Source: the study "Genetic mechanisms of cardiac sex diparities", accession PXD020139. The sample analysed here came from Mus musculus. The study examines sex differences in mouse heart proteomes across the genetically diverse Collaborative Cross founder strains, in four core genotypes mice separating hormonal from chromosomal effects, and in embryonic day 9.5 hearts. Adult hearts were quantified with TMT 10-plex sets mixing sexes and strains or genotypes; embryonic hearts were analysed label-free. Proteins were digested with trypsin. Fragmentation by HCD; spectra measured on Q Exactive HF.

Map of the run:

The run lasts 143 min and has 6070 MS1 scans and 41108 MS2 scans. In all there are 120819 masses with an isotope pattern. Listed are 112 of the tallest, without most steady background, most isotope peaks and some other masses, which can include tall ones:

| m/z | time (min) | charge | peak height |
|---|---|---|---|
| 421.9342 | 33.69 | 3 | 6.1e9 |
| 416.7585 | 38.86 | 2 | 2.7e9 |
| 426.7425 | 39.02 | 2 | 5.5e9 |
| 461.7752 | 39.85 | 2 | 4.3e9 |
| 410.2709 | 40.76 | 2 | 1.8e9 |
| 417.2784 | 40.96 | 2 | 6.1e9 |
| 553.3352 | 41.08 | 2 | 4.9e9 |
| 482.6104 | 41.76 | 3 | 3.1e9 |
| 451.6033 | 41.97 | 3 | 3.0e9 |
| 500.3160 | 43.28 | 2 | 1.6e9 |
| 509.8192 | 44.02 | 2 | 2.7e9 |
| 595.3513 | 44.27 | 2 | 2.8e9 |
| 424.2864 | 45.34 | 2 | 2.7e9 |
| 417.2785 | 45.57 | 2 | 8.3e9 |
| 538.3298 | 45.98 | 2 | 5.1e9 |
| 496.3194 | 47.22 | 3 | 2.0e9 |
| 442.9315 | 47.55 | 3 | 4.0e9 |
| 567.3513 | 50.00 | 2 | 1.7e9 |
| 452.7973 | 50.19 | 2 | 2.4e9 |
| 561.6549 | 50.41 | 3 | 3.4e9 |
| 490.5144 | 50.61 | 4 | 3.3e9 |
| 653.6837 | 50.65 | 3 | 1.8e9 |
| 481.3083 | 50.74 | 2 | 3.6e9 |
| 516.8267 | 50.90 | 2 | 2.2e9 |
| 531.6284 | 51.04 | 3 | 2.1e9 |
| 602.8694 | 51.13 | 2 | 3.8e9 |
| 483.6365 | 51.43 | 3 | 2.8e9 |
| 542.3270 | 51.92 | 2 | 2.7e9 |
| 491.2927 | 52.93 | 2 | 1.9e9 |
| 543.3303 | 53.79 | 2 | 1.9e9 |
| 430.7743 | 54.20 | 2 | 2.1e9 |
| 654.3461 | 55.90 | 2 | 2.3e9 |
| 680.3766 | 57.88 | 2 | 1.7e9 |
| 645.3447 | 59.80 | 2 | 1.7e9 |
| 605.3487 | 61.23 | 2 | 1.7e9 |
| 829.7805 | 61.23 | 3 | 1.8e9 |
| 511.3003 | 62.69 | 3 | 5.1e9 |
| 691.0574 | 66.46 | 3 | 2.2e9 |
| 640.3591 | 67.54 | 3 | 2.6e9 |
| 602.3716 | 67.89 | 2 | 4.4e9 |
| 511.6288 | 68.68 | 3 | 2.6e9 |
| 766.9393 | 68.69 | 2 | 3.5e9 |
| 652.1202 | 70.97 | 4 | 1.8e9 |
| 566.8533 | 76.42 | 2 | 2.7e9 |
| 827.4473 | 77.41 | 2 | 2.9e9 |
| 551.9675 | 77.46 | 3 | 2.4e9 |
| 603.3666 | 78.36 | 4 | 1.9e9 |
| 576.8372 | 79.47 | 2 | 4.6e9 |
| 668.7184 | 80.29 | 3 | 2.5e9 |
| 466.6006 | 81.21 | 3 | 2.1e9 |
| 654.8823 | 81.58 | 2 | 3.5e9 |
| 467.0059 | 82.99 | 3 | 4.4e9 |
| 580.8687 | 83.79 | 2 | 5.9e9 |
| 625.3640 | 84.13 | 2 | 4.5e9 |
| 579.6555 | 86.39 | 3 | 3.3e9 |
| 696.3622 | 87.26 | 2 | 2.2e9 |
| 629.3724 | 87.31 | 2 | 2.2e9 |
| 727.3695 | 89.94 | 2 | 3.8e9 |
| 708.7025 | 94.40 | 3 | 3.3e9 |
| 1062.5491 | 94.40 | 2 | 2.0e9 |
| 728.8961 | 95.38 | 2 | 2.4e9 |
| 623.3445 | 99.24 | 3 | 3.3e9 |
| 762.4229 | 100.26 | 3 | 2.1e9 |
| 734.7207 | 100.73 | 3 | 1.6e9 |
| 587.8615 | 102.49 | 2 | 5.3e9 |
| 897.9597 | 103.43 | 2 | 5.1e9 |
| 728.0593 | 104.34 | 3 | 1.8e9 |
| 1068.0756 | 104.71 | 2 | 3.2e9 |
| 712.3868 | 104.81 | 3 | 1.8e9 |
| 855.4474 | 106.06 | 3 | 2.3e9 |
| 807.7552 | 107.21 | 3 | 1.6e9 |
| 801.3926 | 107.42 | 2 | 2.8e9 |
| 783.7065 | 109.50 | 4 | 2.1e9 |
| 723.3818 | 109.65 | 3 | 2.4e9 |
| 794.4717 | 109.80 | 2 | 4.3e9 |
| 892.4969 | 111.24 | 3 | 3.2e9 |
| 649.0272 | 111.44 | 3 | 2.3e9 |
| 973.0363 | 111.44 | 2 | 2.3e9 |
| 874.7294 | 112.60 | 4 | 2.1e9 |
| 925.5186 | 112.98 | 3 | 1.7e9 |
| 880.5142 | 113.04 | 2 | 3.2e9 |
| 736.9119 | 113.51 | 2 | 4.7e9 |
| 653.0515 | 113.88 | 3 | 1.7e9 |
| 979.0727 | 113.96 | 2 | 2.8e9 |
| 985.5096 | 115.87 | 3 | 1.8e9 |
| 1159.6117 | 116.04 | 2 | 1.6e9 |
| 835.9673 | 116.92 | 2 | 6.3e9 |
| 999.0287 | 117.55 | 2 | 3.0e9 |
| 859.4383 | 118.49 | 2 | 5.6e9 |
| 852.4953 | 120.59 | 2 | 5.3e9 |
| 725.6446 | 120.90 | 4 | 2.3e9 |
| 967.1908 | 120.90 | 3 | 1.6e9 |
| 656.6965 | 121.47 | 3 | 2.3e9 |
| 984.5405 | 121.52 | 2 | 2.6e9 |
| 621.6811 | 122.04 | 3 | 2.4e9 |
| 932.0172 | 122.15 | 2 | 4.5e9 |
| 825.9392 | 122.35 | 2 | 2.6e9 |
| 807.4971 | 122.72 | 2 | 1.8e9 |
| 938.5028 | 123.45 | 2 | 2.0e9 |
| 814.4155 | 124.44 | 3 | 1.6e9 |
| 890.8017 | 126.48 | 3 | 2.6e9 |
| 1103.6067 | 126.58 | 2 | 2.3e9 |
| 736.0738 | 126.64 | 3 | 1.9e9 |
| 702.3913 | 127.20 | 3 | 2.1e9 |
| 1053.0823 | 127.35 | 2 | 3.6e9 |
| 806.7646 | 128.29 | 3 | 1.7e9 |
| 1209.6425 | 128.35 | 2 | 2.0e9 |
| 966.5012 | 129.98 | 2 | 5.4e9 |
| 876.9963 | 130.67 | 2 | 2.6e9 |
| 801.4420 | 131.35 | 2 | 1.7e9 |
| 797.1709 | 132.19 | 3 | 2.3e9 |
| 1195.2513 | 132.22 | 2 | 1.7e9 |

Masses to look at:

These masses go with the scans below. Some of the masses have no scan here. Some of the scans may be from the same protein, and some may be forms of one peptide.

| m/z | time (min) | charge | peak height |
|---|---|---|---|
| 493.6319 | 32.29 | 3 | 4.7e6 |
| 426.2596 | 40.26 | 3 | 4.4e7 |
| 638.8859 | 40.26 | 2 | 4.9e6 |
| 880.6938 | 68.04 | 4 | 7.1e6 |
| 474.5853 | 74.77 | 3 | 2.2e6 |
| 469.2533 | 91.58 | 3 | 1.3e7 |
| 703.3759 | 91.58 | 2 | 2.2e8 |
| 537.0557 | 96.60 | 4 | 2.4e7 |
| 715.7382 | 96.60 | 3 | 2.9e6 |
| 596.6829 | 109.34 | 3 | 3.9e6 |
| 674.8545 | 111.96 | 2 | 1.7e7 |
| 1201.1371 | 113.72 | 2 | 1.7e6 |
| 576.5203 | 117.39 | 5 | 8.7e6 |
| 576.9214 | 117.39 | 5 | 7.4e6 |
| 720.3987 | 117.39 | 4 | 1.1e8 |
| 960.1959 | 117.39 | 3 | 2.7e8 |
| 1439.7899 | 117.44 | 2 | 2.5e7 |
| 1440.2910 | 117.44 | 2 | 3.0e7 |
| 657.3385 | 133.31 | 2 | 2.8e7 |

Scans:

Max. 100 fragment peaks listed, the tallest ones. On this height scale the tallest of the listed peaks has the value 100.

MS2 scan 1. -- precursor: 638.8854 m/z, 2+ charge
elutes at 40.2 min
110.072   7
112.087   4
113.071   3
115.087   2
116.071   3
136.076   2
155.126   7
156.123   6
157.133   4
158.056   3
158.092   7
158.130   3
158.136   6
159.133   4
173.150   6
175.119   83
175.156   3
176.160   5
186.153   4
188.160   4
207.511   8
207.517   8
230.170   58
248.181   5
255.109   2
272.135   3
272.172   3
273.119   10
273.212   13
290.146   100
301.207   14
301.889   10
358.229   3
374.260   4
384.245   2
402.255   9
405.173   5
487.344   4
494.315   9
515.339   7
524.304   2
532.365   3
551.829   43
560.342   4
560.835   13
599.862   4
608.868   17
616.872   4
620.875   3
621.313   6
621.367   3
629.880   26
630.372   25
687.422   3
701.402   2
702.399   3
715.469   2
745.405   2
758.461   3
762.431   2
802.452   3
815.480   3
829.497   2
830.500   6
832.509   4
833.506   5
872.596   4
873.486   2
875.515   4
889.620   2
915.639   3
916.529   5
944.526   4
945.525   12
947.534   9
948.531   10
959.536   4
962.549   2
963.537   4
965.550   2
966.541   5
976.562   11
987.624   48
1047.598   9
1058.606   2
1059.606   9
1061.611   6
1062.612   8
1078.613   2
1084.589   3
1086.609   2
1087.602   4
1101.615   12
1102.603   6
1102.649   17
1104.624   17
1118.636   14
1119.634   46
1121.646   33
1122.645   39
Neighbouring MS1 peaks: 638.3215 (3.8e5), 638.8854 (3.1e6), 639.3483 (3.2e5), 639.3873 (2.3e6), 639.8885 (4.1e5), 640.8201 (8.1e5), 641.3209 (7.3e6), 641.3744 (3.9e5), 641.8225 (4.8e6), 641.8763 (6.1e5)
Matches:
#1 [TMT6plex]-ATLK[TMT6plex]DDR [99%]
What each peak is: R-NH3 immonium at 112.087, y1-NH3 at 158.092, y1 at 175.119, whole tag at 230.170, y2-H2O at 272.135, y2-NH3 at 273.119, a1 at 273.212, y2 at 290.146, b1 at 301.207, a2 at 374.260, b2-H2O at 384.245, b2 at 402.255, y3 at 405.173, a3 at 487.344, b5++ at 494.315, b3 at 515.339, b6++ at 551.829, p-H2O++ at 629.880, p-NH3++ at 630.372, internal TLK[TMT6plex]D at 687.422, internal LK[TMT6plex]DD at 701.402, y4-NH3 at 745.405, y4 at 762.431, b4 at 872.596, y5 at 875.515, y6-NH3 at 959.536, y6 at 976.562, b5 at 987.624, b6 at 1102.649

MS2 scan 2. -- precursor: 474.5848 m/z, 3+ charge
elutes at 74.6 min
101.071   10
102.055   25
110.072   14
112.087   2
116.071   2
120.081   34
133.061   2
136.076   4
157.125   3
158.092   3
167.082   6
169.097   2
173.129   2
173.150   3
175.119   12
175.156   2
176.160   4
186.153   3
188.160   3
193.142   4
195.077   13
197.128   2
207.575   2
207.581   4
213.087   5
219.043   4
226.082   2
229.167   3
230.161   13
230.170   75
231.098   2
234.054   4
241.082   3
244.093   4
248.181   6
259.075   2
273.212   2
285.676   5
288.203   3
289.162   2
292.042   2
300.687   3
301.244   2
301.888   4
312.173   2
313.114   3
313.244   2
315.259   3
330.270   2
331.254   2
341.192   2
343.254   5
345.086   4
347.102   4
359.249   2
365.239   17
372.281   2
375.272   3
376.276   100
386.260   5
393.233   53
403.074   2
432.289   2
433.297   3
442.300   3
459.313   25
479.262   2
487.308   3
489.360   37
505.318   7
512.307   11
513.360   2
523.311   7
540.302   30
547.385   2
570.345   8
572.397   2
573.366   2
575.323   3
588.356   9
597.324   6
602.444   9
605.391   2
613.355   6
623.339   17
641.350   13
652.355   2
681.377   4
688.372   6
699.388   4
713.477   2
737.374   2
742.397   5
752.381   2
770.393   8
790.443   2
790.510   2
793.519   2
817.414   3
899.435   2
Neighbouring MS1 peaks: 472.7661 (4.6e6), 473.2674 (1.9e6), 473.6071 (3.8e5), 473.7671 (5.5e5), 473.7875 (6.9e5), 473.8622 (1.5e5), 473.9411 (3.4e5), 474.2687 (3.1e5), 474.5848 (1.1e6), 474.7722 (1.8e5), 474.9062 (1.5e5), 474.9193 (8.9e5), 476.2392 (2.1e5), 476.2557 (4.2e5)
Matches:
#1 [TMT6plex]-YFTEEM[Oxidation]K[TMT6plex] [99%]
What each peak is: E immonium at 102.055, F immonium at 120.081, Y immonium at 136.076, whole tag at 230.170, y1-NH3 at 359.249, a1 at 365.239, y1 at 376.276, b1 at 393.233, y2-CH4SO at 459.313, a2 at 512.307, y2 at 523.311, b2 at 540.302, y3-CH4SO at 588.356, a3 at 613.355, b3-H2O at 623.339, b3 at 641.350, y3 at 652.355, a4 at 742.397, b4-H2O at 752.381, b4 at 770.393, b5 at 899.435

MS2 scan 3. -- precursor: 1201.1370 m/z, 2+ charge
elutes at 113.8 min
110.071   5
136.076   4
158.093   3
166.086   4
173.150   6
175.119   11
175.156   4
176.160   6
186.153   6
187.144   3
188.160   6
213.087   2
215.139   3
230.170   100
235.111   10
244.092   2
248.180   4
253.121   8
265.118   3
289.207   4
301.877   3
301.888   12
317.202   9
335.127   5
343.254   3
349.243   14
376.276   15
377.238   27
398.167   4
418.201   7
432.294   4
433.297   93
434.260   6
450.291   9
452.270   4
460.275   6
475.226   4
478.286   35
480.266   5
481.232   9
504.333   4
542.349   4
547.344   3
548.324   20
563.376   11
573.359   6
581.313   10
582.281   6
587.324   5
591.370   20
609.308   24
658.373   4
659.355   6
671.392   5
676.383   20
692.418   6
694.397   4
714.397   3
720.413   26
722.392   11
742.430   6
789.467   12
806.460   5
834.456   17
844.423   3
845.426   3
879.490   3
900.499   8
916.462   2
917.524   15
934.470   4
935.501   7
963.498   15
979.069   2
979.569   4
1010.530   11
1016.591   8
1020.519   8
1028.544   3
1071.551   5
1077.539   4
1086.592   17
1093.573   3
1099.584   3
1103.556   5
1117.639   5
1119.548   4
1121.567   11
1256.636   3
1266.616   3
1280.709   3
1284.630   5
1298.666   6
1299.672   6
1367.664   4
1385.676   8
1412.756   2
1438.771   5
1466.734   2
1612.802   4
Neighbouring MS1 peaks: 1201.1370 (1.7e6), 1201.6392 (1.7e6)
Matches:
#1 [TMT6plex]-FTIENEGTYTVQIQDGK[TMT6plex] [99%]
What each peak is: Y immonium at 136.076, internal TI-CO at 187.144, internal TI at 215.139, whole tag at 230.170, internal EN at 244.092, internal TY at 265.118, a1 at 349.243, y1 at 376.276, b1 at 377.238, y2 at 433.297, a2 at 450.291, b2-H2O at 460.275, b2 at 478.286, y3 at 548.324, a3 at 563.376, b3-H2O at 573.359, b3 at 591.370, y4-H2O at 658.373, y4-NH3 at 659.355, y4 at 676.383, a4 at 692.418, b4 at 720.413, y5 at 789.467, a5 at 806.460, b5 at 834.456, y6-NH3 at 900.499, y6 at 917.524, a6 at 935.501, b6 at 963.498, y7 at 1016.591, b7 at 1020.519, a8 at 1093.573, b8-H2O at 1103.556, y8 at 1117.639, b8 at 1121.567, a9 at 1256.636, b9-H2O at 1266.616, y9 at 1280.709, b9 at 1284.630, b10-H2O at 1367.664, b10 at 1385.676, y11 at 1438.771, b11-H2O at 1466.734, b12 at 1612.802

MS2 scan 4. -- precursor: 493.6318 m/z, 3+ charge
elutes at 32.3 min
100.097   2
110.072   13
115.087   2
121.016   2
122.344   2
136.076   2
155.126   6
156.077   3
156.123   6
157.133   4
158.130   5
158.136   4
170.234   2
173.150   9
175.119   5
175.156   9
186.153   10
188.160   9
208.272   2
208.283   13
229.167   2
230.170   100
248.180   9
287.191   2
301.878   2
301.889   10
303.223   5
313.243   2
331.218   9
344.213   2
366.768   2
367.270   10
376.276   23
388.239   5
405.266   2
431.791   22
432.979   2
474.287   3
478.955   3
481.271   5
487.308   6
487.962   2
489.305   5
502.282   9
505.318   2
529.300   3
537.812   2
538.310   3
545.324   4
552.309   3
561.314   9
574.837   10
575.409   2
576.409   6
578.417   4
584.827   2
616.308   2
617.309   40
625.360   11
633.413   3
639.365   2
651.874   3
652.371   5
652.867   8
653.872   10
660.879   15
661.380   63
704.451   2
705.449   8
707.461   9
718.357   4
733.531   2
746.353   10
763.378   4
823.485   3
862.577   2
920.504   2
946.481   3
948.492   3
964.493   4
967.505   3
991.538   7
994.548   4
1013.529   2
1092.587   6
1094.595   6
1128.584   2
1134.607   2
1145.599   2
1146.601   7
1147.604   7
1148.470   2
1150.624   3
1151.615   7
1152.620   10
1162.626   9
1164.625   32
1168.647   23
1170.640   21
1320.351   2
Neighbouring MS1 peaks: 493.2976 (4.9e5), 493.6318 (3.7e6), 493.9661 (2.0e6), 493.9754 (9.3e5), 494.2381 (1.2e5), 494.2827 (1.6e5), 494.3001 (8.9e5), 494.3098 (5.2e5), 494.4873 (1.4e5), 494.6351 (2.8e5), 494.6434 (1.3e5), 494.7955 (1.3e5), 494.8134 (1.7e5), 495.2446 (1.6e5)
Matches:
#1 [TMT6plex]-TGNDEK[TMT6plex]K[TMT6plex] [99%]
What each peak is: whole tag at 230.170, a1 at 303.223, b1 at 331.218, y2++ at 367.270, y1 at 376.276, b2 at 388.239, y3++ at 431.791, a3 at 474.287, y4++ at 489.305, b3 at 502.282, y5-NH3++ at 537.812, b6++ at 552.309, y6++ at 574.837, b4 at 617.309, a5 at 718.357, y2 at 733.531, b5 at 746.353, y3 at 862.577

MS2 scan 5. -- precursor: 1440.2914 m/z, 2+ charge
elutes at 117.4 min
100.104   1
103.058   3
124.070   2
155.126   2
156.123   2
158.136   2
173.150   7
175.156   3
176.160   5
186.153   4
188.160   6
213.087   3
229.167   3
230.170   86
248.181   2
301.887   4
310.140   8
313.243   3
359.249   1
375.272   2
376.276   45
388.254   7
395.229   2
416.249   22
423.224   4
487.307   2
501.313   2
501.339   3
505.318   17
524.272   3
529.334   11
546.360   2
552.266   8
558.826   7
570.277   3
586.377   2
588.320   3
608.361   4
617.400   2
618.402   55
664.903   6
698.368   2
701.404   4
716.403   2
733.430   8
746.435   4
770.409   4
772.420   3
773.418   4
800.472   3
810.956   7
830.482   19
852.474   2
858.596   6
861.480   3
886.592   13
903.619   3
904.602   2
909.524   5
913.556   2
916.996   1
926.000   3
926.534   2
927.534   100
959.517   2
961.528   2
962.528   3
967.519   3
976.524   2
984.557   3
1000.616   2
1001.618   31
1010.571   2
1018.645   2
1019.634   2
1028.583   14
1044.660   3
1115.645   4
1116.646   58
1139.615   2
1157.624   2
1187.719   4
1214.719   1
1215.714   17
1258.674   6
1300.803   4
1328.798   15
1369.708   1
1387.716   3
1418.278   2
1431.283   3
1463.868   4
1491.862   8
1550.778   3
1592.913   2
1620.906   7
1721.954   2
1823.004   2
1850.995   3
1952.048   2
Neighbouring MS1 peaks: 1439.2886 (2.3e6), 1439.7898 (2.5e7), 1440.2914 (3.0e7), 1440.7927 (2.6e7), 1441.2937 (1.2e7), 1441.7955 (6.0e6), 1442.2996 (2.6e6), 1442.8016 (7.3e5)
Matches:
#1 [TMT6plex]-WLK[TMT6plex]DDVLYETETPPDLEK[TMT6plex] with an M+1 precursor [99%]
What each peak is: internal PD at 213.087, whole tag at 230.170, internal PPD at 310.140, y1-NH3 at 359.249, y1 at 376.276, a1 at 388.254, b1 at 416.249, internal PPDL at 423.224, y2-H2O at 487.307, a2 at 501.339, y2 at 505.318, b2 at 529.334, internal PPDLE at 552.266, internal LK[TMT6plex]D at 586.377, internal K[TMT6plex]DD at 588.320, y3 at 618.402, internal LK[TMT6plex]DD at 701.404, y4-NH3 at 716.403, y4 at 733.430, b9++ at 810.956, y5 at 830.482, b10-H2O++ at 852.474, a3 at 858.596, b10++ at 861.480, b3 at 886.592, y6-H2O at 909.524, b11-H2O++ at 916.996, b11++ at 926.000, y6 at 927.534, b12-H2O++ at 967.519, b12++ at 976.524, b4 at 1001.618, y7-H2O at 1010.571, y7 at 1028.583, b5 at 1116.646, y8-H2O at 1139.615, y8 at 1157.624, a6 at 1187.719, b6 at 1215.714, y9 at 1258.674, a7 at 1300.803, b7 at 1328.798, y10-H2O at 1369.708, y10 at 1387.716, p-NH3++ at 1431.283, a8 at 1463.868, b8 at 1491.862, y11 at 1550.778, a9 at 1592.913, b9 at 1620.906, b10 at 1721.954, a11 at 1823.004, b11 at 1850.995, b12 at 1952.048

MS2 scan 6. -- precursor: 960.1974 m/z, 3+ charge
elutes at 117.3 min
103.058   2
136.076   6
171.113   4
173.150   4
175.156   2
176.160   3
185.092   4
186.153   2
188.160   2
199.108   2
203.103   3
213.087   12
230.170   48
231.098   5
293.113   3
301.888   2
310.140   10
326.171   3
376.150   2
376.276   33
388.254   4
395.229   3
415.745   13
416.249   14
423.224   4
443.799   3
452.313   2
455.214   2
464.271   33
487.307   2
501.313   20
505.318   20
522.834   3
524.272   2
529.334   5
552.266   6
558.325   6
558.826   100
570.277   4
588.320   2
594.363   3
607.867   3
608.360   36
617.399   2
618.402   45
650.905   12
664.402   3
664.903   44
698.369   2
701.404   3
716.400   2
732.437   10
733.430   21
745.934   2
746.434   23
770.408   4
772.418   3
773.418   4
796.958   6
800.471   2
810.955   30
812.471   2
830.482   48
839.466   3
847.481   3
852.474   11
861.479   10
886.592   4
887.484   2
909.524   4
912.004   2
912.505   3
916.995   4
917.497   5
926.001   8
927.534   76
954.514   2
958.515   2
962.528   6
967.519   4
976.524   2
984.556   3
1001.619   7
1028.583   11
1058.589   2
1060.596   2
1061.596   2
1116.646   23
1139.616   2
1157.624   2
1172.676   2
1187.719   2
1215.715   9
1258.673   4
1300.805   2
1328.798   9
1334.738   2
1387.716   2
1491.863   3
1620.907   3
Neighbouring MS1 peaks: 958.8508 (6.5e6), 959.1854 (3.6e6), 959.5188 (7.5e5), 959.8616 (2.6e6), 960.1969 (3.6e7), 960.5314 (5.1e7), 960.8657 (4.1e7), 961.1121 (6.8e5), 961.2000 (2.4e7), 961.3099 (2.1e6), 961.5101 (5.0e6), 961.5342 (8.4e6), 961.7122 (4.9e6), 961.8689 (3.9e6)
Matches:
#1 [TMT6plex]-WLK[TMT6plex]DDVLYETETPPDLEK[TMT6plex] [99%]
What each peak is: Y immonium at 136.076, internal TP-CO at 171.113, internal PD-CO at 185.092, internal TP at 199.108, internal ET-CO at 203.103, internal PD at 213.087, whole tag at 230.170, internal ET at 231.098, internal YE at 293.113, internal PPD at 310.140, internal PDL at 326.171, y1 at 376.276, a1 at 388.254, y5++ at 415.745, b1 at 416.249, internal PPDL at 423.224, b3++ at 443.799, internal PDLE at 455.214, y6++ at 464.271, y2-H2O at 487.307, b4++ at 501.313, y2 at 505.318, b2 at 529.334, internal PPDLE at 552.266, b5++ at 558.826, internal K[TMT6plex]DD at 588.320, b6++ at 608.360, y3 at 618.402, b7++ at 664.903, internal LK[TMT6plex]DD at 701.404, y4-NH3 at 716.400, y4 at 733.430, b8++ at 746.434, b9++ at 810.955, y5-H2O at 812.471, y5 at 830.482, b10-H2O++ at 852.474, b10++ at 861.479, b3 at 886.592, y6-H2O at 909.524, b11-H2O++ at 916.995, b11-H2O++ M+1 at 917.497, b11++ at 926.001, y6 at 927.534, p-NH3+++ at 954.514, b12-H2O++ at 967.519, b12++ at 976.524, b4 at 1001.619, y7 at 1028.583, b5 at 1116.646, y8-H2O at 1139.616, y8 at 1157.624, a6 at 1187.719, b6 at 1215.715, y9 at 1258.673, a7 at 1300.805, b7 at 1328.798, y10 at 1387.716, b8 at 1491.863, b9 at 1620.907

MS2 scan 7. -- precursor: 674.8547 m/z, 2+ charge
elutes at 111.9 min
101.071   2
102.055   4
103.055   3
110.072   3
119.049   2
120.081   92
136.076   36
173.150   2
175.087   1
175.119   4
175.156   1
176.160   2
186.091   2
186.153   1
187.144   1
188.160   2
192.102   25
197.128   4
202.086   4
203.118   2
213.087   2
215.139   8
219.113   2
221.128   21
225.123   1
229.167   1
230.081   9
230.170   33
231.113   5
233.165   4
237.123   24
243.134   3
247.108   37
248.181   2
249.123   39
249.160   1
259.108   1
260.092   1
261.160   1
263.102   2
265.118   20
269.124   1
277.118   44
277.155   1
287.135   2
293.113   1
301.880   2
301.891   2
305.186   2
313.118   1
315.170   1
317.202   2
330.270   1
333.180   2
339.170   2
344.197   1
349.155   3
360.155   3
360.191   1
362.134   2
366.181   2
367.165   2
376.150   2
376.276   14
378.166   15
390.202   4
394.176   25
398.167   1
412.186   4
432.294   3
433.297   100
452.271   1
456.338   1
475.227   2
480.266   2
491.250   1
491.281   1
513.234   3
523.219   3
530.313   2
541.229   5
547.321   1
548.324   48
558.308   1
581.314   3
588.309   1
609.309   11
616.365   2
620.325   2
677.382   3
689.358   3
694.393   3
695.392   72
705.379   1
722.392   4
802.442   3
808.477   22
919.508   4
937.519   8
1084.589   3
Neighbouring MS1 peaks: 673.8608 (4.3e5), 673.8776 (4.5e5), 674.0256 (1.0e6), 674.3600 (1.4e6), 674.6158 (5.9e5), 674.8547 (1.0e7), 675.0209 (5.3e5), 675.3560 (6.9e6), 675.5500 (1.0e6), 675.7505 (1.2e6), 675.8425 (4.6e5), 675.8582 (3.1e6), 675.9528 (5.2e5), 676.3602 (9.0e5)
Matches:
#1 YTFEIFDGK[TMT6plex] [99%]
What each peak is: E immonium at 102.055, F immonium at 120.081, Y immonium at 136.076, internal EI-CO at 215.139, internal TF-CO at 221.128, internal EI-H2O at 225.123, whole tag at 230.170, internal TF-H2O at 231.113, internal IF-CO at 233.165, a2 at 237.123, internal EI at 243.134, b2-H2O at 247.108, internal TF at 249.123, internal FE-H2O at 259.108, internal IF at 261.160, internal FD at 263.102, b2 at 265.118, internal FE at 277.118, internal TFE-H2O at 360.155, y1 at 376.276, internal TFE at 378.166, internal FEI at 390.202, b3-H2O at 394.176, b3 at 412.186, y2 at 433.297, internal TFEI at 491.250, a4 at 513.234, b4-H2O at 523.219, y3-H2O at 530.313, b4 at 541.229, y3 at 548.324, y4-H2O at 677.382, y4 at 695.392, y5 at 808.477, y6-H2O at 919.508, y6 at 937.519, y7 at 1084.589

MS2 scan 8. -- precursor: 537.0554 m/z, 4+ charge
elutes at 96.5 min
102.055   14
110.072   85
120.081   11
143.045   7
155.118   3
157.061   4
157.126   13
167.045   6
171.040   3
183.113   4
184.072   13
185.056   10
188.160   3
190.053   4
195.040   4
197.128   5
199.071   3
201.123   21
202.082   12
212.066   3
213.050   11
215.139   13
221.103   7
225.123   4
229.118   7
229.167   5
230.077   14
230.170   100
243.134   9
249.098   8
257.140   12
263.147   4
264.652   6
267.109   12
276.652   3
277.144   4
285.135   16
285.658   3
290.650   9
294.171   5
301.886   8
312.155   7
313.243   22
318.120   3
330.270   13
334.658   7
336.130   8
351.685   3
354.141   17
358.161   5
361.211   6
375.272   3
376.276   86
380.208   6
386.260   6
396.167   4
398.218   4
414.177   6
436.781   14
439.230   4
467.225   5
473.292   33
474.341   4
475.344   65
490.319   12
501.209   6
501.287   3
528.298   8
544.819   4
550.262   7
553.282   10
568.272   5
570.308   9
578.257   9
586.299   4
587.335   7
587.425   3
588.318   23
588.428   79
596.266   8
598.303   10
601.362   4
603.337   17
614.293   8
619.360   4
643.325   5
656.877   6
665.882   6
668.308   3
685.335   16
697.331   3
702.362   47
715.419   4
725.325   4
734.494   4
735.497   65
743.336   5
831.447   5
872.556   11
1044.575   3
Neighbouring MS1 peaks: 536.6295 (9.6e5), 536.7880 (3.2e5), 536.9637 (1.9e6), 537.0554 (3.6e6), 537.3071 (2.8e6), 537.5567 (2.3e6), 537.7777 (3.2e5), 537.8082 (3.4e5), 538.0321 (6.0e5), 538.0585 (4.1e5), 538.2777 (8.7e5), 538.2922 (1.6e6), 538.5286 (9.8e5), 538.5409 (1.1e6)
Matches:
#1 NDK[TMT6plex]DIELSEHFLVK[TMT6plex] [99%]
What each peak is: E immonium at 102.055, H immonium at 110.072, F immonium at 120.081, internal LS-H2O at 183.113, internal LS at 201.123, a2 at 202.082, b2-H2O at 212.066, b2-NH3 at 213.050, internal IE-CO at 215.139, internal IE-H2O at 225.123, internal DI at 229.118, b2 at 230.077, whole tag at 230.170, internal IE at 243.134, internal EH-H2O at 249.098, internal HF-CO at 257.140, internal EH at 267.109, internal HF at 285.135, b3-NH3++ at 285.658, b3++ at 294.171, internal SEH-H2O at 336.130, b4++ at 351.685, internal SEH at 354.141, internal DIE at 358.161, y1 at 376.276, internal EHF-H2O at 396.167, internal HFL at 398.218, internal EHF at 414.177, y5++ at 436.781, internal LSEH at 467.225, internal DK[TMT6plex] at 473.292, y2 at 475.344, internal SEHF at 501.209, y7++ at 544.819, b3-NH3 at 570.308, b3 at 587.335, internal DK[TMT6plex]D at 588.318, y3 at 588.428, y8++ at 601.362, y9-H2O++ at 656.877, y9++ at 665.882, b4-NH3 at 685.335, b4 at 702.362, internal K[TMT6plex]DIE at 715.419, y4 at 735.497, y5 at 872.556

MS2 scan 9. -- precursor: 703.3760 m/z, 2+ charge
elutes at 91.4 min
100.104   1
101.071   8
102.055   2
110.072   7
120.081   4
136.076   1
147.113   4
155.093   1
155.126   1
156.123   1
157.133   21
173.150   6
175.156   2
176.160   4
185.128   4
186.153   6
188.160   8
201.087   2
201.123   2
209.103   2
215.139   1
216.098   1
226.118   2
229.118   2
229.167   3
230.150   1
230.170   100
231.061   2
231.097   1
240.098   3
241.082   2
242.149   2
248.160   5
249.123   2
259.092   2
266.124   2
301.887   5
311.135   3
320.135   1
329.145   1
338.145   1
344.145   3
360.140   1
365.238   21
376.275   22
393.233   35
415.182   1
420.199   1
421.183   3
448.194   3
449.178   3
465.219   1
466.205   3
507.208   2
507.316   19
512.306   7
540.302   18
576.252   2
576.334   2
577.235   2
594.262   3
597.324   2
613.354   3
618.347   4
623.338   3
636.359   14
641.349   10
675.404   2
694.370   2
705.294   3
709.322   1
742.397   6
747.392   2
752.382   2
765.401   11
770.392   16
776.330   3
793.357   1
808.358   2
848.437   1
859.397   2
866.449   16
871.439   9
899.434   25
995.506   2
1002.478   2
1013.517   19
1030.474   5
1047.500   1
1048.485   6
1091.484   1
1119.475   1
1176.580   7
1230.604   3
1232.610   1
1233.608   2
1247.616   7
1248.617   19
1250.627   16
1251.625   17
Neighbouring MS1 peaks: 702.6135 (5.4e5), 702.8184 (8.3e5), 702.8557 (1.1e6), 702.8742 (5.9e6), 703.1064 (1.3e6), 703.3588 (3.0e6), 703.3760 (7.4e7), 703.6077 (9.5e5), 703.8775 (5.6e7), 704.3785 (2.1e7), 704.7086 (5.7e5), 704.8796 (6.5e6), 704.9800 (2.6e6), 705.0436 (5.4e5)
Against scan 2, the neutral mass is about 16.00 Da lighter. Recurring here: that scan's b1, b2, b3, b4, b5 and y1. Moved by the same mass: scan 2's y2 to 507.316, y3 to 636.359.
Matches:
#1 [TMT6plex]-YFTEEMK[TMT6plex] [99%]
What each peak is: E immonium at 102.055, F immonium at 120.081, Y immonium at 136.076, whole tag at 230.170, internal TE at 231.097, internal EE-H2O at 241.082, internal FT at 249.123, internal EE at 259.092, internal TEE at 360.140, a1 at 365.238, y1 at 376.275, b1 at 393.233, internal FTEE at 507.208, y2 at 507.316, a2 at 512.306, b2 at 540.302, a3 at 613.354, y3-H2O at 618.347, b3-H2O at 623.338, y3 at 636.359, b3 at 641.349, p-H2O++ at 694.370, a4 at 742.397, y4-H2O at 747.392, b4-H2O at 752.382, y4 at 765.401, b4 at 770.392, y5-H2O at 848.437, y5 at 866.449, a5 at 871.439, b5 at 899.434, y6-H2O at 995.506, a6 at 1002.478, y6 at 1013.517, b6 at 1030.474

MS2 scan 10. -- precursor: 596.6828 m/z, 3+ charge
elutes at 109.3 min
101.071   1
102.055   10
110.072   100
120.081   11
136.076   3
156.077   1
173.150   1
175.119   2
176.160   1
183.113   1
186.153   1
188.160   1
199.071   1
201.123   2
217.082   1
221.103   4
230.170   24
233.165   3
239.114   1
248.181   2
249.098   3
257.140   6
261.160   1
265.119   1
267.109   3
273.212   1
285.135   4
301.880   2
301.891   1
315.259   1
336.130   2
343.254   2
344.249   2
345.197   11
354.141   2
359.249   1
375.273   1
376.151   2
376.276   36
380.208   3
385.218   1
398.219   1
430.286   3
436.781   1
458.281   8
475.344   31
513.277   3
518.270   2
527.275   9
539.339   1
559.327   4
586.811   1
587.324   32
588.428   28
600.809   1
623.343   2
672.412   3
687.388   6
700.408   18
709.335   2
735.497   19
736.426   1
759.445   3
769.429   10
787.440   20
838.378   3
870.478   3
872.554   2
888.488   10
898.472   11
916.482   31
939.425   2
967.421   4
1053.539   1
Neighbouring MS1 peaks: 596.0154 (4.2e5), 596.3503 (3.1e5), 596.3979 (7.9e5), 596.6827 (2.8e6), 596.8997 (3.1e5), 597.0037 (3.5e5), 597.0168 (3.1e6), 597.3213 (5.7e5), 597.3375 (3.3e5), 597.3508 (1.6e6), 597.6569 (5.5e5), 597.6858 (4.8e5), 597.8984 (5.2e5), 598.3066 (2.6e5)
Relative to scan 8, this peptide measures about 357.17 Da lighter. Shared peaks include scan 8's y1, y2, y3, y4, y5 and y5++. Moved by the same mass: scan 8's b4 to 345.197 (b1 here).
Matches:
#1 [TMT6plex]-DIELSEHFLVK[TMT6plex] [99%]
What each peak is: E immonium at 102.055, H immonium at 110.072, F immonium at 120.081, internal LS-H2O at 183.113, internal SE-H2O at 199.071, internal LS at 201.123, internal SE at 217.082, whole tag at 230.170, internal FL-CO at 233.165, internal EH-CO at 239.114, internal EH-H2O at 249.098, internal HF-CO at 257.140, internal FL at 261.160, internal EH at 267.109, internal HF at 285.135, internal SEH-H2O at 336.130, b1 at 345.197, internal SEH at 354.141, y1-NH3 at 359.249, y1 at 376.276, internal HFL at 398.219, a2 at 430.286, y5++ at 436.781, b2 at 458.281, y2 at 475.344, b7-H2O++ at 518.270, b7++ at 527.275, a3 at 559.327, b3 at 587.324, y3 at 588.428, b8++ at 600.809, a4 at 672.412, b4 at 700.408, y4 at 735.497, a5 at 759.445, b5-H2O at 769.429, b5 at 787.440, y5 at 872.554, a6 at 888.488, b6-H2O at 898.472, b6 at 916.482, b7 at 1053.539

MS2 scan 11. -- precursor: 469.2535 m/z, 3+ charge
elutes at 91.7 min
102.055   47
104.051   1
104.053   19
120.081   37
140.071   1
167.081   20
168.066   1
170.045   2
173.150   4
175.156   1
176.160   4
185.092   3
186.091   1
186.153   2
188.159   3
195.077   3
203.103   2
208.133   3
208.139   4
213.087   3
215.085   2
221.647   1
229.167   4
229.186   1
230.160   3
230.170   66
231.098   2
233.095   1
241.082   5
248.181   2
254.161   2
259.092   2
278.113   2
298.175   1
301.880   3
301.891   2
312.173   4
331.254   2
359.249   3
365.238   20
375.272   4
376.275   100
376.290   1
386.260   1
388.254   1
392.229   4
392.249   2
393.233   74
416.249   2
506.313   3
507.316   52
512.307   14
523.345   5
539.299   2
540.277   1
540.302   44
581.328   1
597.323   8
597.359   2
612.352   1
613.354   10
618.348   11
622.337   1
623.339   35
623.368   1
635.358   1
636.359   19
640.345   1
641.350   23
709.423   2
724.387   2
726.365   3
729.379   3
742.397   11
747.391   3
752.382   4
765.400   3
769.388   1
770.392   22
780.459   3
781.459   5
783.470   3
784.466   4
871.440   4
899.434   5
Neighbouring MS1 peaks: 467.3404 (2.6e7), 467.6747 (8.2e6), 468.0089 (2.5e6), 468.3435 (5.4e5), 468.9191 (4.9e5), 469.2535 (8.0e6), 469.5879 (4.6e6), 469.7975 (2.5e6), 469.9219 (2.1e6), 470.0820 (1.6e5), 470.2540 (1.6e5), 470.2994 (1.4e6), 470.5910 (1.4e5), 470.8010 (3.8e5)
Same neutral mass as scan 9, in a different charge state and at about the same time. The peaks in common include scan 9's b2, b3, b4, b5, y1, y2, y3 and y4.
Matches:
#1 [TMT6plex]-YFTEEMK[TMT6plex] [99%]
What each peak is: E immonium at 102.055, M immonium at 104.053, F immonium at 120.081, internal TE-CO at 203.103, internal TE-H2O at 213.087, whole tag at 230.170, internal TE at 231.098, internal EE-H2O at 241.082, y2++ at 254.161, internal EE at 259.092, y1-NH3 at 359.249, a1 at 365.238, y1 at 376.275, b1 at 393.233, y2 at 507.316, a2 at 512.307, b2 at 540.302, a3 at 613.354, y3-H2O at 618.348, b3-H2O at 623.339, y3 at 636.359, b3 at 641.350, a4 at 742.397, y4-H2O at 747.391, b4-H2O at 752.382, y4 at 765.400, b4 at 770.392, a5 at 871.440, b5 at 899.434

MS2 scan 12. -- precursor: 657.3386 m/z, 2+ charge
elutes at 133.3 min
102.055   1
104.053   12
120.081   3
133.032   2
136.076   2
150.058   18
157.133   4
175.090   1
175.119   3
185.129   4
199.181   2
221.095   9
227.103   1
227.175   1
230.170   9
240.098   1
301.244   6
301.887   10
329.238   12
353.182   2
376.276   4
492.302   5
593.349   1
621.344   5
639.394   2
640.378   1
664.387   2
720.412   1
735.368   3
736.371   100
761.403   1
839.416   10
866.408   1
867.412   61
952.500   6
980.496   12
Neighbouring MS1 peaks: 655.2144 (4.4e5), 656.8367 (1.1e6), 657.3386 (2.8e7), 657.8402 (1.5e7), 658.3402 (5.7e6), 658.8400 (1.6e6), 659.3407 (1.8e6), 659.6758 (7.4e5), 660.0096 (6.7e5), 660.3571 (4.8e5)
Matches:
#1 [TMT6plex]-VYEDMILAM [99%]
What each peak is: E immonium at 102.055, M immonium at 104.053, Y immonium at 136.076, y1 at 150.058, internal LA-CO at 157.133, internal LA at 185.129, internal IL-CO at 199.181, y2 at 221.095, internal IL at 227.175, whole tag at 230.170, a1 at 301.244, b1 at 329.238, b2 at 492.302, a3 at 593.349, b3 at 621.344, b4 at 736.371, a5 at 839.416, b5 at 867.412, a6 at 952.500, b6 at 980.496

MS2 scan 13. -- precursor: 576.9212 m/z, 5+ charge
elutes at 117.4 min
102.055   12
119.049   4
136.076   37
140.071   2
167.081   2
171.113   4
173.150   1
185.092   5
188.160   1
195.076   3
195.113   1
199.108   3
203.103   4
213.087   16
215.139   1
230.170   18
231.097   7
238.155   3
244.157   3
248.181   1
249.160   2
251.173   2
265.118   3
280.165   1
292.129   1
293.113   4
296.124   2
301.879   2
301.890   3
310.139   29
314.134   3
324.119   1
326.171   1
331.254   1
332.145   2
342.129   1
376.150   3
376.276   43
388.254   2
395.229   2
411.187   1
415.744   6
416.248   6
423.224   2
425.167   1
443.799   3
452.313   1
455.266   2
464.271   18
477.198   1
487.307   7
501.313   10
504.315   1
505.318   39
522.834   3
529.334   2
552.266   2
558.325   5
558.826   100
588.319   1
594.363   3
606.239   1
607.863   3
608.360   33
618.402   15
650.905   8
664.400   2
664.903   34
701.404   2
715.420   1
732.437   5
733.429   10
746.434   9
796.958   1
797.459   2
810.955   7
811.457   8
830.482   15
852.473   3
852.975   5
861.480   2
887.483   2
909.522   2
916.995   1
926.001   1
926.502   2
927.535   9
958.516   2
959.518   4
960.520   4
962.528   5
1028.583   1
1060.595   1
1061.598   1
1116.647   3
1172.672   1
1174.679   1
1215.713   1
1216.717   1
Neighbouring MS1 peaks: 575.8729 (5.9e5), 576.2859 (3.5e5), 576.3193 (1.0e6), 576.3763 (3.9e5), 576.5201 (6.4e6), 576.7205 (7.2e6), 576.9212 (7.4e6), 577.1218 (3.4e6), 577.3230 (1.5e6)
Matches:
#1 [TMT6plex]-WLK[TMT6plex]DDVLYETETPPDLEK[TMT6plex] with an M+2 precursor [99%]
What each peak is: E immonium at 102.055, Y immonium at 136.076, internal TP-CO at 171.113, internal PD-CO at 185.092, internal PP at 195.113, internal TP at 199.108, internal ET-CO at 203.103, internal PD at 213.087, whole tag at 230.170, internal ET at 231.097, y2-H2O++ at 244.157, internal YE-CO at 265.118, internal YE at 293.113, internal PPD at 310.139, internal TET-H2O at 314.134, internal PDL at 326.171, internal TET at 332.145, y1 at 376.276, a1 at 388.254, internal TPPD at 411.187, y5++ at 415.744, b1 at 416.248, internal PPDL at 423.224, b3++ at 443.799, y6-H2O++ at 455.266, y6++ at 464.271, y2-H2O at 487.307, b4++ at 501.313, y2 at 505.318, b2 at 529.334, internal PPDLE at 552.266, b5++ at 558.826, internal K[TMT6plex]DD at 588.319, b6++ at 608.360, y3 at 618.402, b7++ at 664.903, internal LK[TMT6plex]DD at 701.404, y4-H2O at 715.420, y4 at 733.429, b8++ at 746.434, b9++ at 810.955, b9++ M+1 at 811.457, y5 at 830.482, b10-H2O++ at 852.473, b10-H2O++ M+1 at 852.975, b10++ at 861.480, y6-H2O at 909.522, b11-H2O++ at 916.995, b11++ at 926.001, b11++ M+1 at 926.502, y6 at 927.535, y7 at 1028.583, b5 at 1116.647, b6 at 1215.713, b6 M+1 at 1216.717

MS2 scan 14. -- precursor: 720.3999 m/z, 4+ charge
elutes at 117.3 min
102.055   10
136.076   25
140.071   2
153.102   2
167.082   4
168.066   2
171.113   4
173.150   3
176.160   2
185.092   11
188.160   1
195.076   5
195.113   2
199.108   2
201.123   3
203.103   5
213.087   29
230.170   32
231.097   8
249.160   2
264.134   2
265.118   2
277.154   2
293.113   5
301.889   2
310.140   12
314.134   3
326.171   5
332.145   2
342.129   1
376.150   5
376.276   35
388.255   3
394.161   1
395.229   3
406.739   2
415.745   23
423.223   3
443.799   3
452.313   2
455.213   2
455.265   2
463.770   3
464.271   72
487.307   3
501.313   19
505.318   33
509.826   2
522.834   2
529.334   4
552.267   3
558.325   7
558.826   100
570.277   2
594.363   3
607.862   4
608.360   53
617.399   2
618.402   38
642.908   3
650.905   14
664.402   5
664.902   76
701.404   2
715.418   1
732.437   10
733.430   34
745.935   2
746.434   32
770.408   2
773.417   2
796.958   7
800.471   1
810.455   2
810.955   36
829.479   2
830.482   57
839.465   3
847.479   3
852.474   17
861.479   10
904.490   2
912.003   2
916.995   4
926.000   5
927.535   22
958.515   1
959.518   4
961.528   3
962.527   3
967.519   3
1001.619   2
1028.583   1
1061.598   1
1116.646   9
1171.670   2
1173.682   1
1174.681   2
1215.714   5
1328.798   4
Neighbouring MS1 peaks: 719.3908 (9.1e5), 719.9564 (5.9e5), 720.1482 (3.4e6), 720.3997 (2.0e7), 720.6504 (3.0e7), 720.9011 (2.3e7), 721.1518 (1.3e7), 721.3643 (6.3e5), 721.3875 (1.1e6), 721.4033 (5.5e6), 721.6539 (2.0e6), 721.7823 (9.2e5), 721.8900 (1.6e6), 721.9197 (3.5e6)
The same neutral mass as scan 6, in a different charge state and at about the same time. The peaks in common include scan 6's y2, y3, y4, y5, y5++, y6, y6++ and y7.
Matches:
#1 [TMT6plex]-WLK[TMT6plex]DDVLYETETPPDLEK[TMT6plex] [99%]
What each peak is: E immonium at 102.055, Y immonium at 136.076, internal TP-CO at 171.113, internal PD-CO at 185.092, internal PP at 195.113, internal TP at 199.108, internal ET-CO at 203.103, internal PD at 213.087, whole tag at 230.170, internal ET at 231.097, internal LY-CO at 249.160, internal YE-CO at 265.118, internal LY at 277.154, internal YE at 293.113, internal PPD at 310.140, internal TET-H2O at 314.134, internal PDL at 326.171, internal TET at 332.145, internal YET-H2O at 376.150, y1 at 376.276, a1 at 388.255, internal YET at 394.161, y5-H2O++ at 406.739, y5++ at 415.745, internal PPDL at 423.223, b3++ at 443.799, internal PDLE at 455.213, y6-H2O++ at 455.265, y6++ at 464.271, y2-H2O at 487.307, b4++ at 501.313, y2 at 505.318, b2 at 529.334, internal PPDLE at 552.267, b5++ at 558.826, b6++ at 608.360, y3 at 618.402, b7++ at 664.902, internal LK[TMT6plex]DD at 701.404, y4-H2O at 715.418, y4 at 733.430, b8++ at 746.434, b9++ at 810.955, y5 at 830.482, b10-H2O++ at 852.474, b10++ at 861.479, b11-H2O++ at 916.995, b11++ at 926.000, y6 at 927.535, b12-H2O++ at 967.519, b4 at 1001.619, y7 at 1028.583, b5 at 1116.646, b6 at 1215.714, b7 at 1328.798

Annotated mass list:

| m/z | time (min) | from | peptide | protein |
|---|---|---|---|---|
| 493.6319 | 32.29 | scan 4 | [TMT6plex]-TGNDEK[TMT6plex]K[TMT6plex] | Mapt |
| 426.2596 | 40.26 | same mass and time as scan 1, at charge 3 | [TMT6plex]-ATLK[TMT6plex]DDR | Myom2 |
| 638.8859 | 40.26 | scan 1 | [TMT6plex]-ATLK[TMT6plex]DDR | Myom2 |
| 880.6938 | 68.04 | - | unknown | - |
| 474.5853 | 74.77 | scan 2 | [TMT6plex]-YFTEEM[Oxidation]K[TMT6plex] | Myom2 |
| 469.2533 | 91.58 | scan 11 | [TMT6plex]-YFTEEMK[TMT6plex] | Myom2 |
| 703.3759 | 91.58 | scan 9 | [TMT6plex]-YFTEEMK[TMT6plex] | Myom2 |
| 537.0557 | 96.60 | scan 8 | NDK[TMT6plex]DIELSEHFLVK[TMT6plex] | Myom2 |
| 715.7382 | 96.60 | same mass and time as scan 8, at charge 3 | NDK[TMT6plex]DIELSEHFLVK[TMT6plex] | Myom2 |
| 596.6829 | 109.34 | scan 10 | [TMT6plex]-DIELSEHFLVK[TMT6plex] | Myom2 |
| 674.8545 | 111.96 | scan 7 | YTFEIFDGK[TMT6plex] | Myom2 |
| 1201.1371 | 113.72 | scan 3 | [TMT6plex]-FTIENEGTYTVQIQDGK[TMT6plex] | Myom2 |
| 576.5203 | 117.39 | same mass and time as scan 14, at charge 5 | [TMT6plex]-WLK[TMT6plex]DDVLYETETPPDLEK[TMT6plex] | Myom2 |
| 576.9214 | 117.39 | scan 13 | [TMT6plex]-WLK[TMT6plex]DDVLYETETPPDLEK[TMT6plex] with an M+2 precursor | Myom2 |
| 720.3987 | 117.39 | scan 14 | [TMT6plex]-WLK[TMT6plex]DDVLYETETPPDLEK[TMT6plex] | Myom2 |
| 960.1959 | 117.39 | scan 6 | [TMT6plex]-WLK[TMT6plex]DDVLYETETPPDLEK[TMT6plex] | Myom2 |
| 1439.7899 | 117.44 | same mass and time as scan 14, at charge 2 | [TMT6plex]-WLK[TMT6plex]DDVLYETETPPDLEK[TMT6plex] | Myom2 |
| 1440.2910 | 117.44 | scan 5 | [TMT6plex]-WLK[TMT6plex]DDVLYETETPPDLEK[TMT6plex] with an M+1 precursor | Myom2 |
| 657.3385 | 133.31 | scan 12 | [TMT6plex]-VYEDMILAM | Myom2 |

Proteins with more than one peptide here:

- Scans 1, 2, 3, 5, 6, 7, 8, 9, 10, 11, 12, 13 and 14: 8 peptides of Myomesin 2 (Myom2, Q14BI5). These scans cover residues 1080-1096, 1163-1180, 1200-1206, 1219-1227, 1255-1261, 1301-1309 and 1381-1394 of its 1463 residues.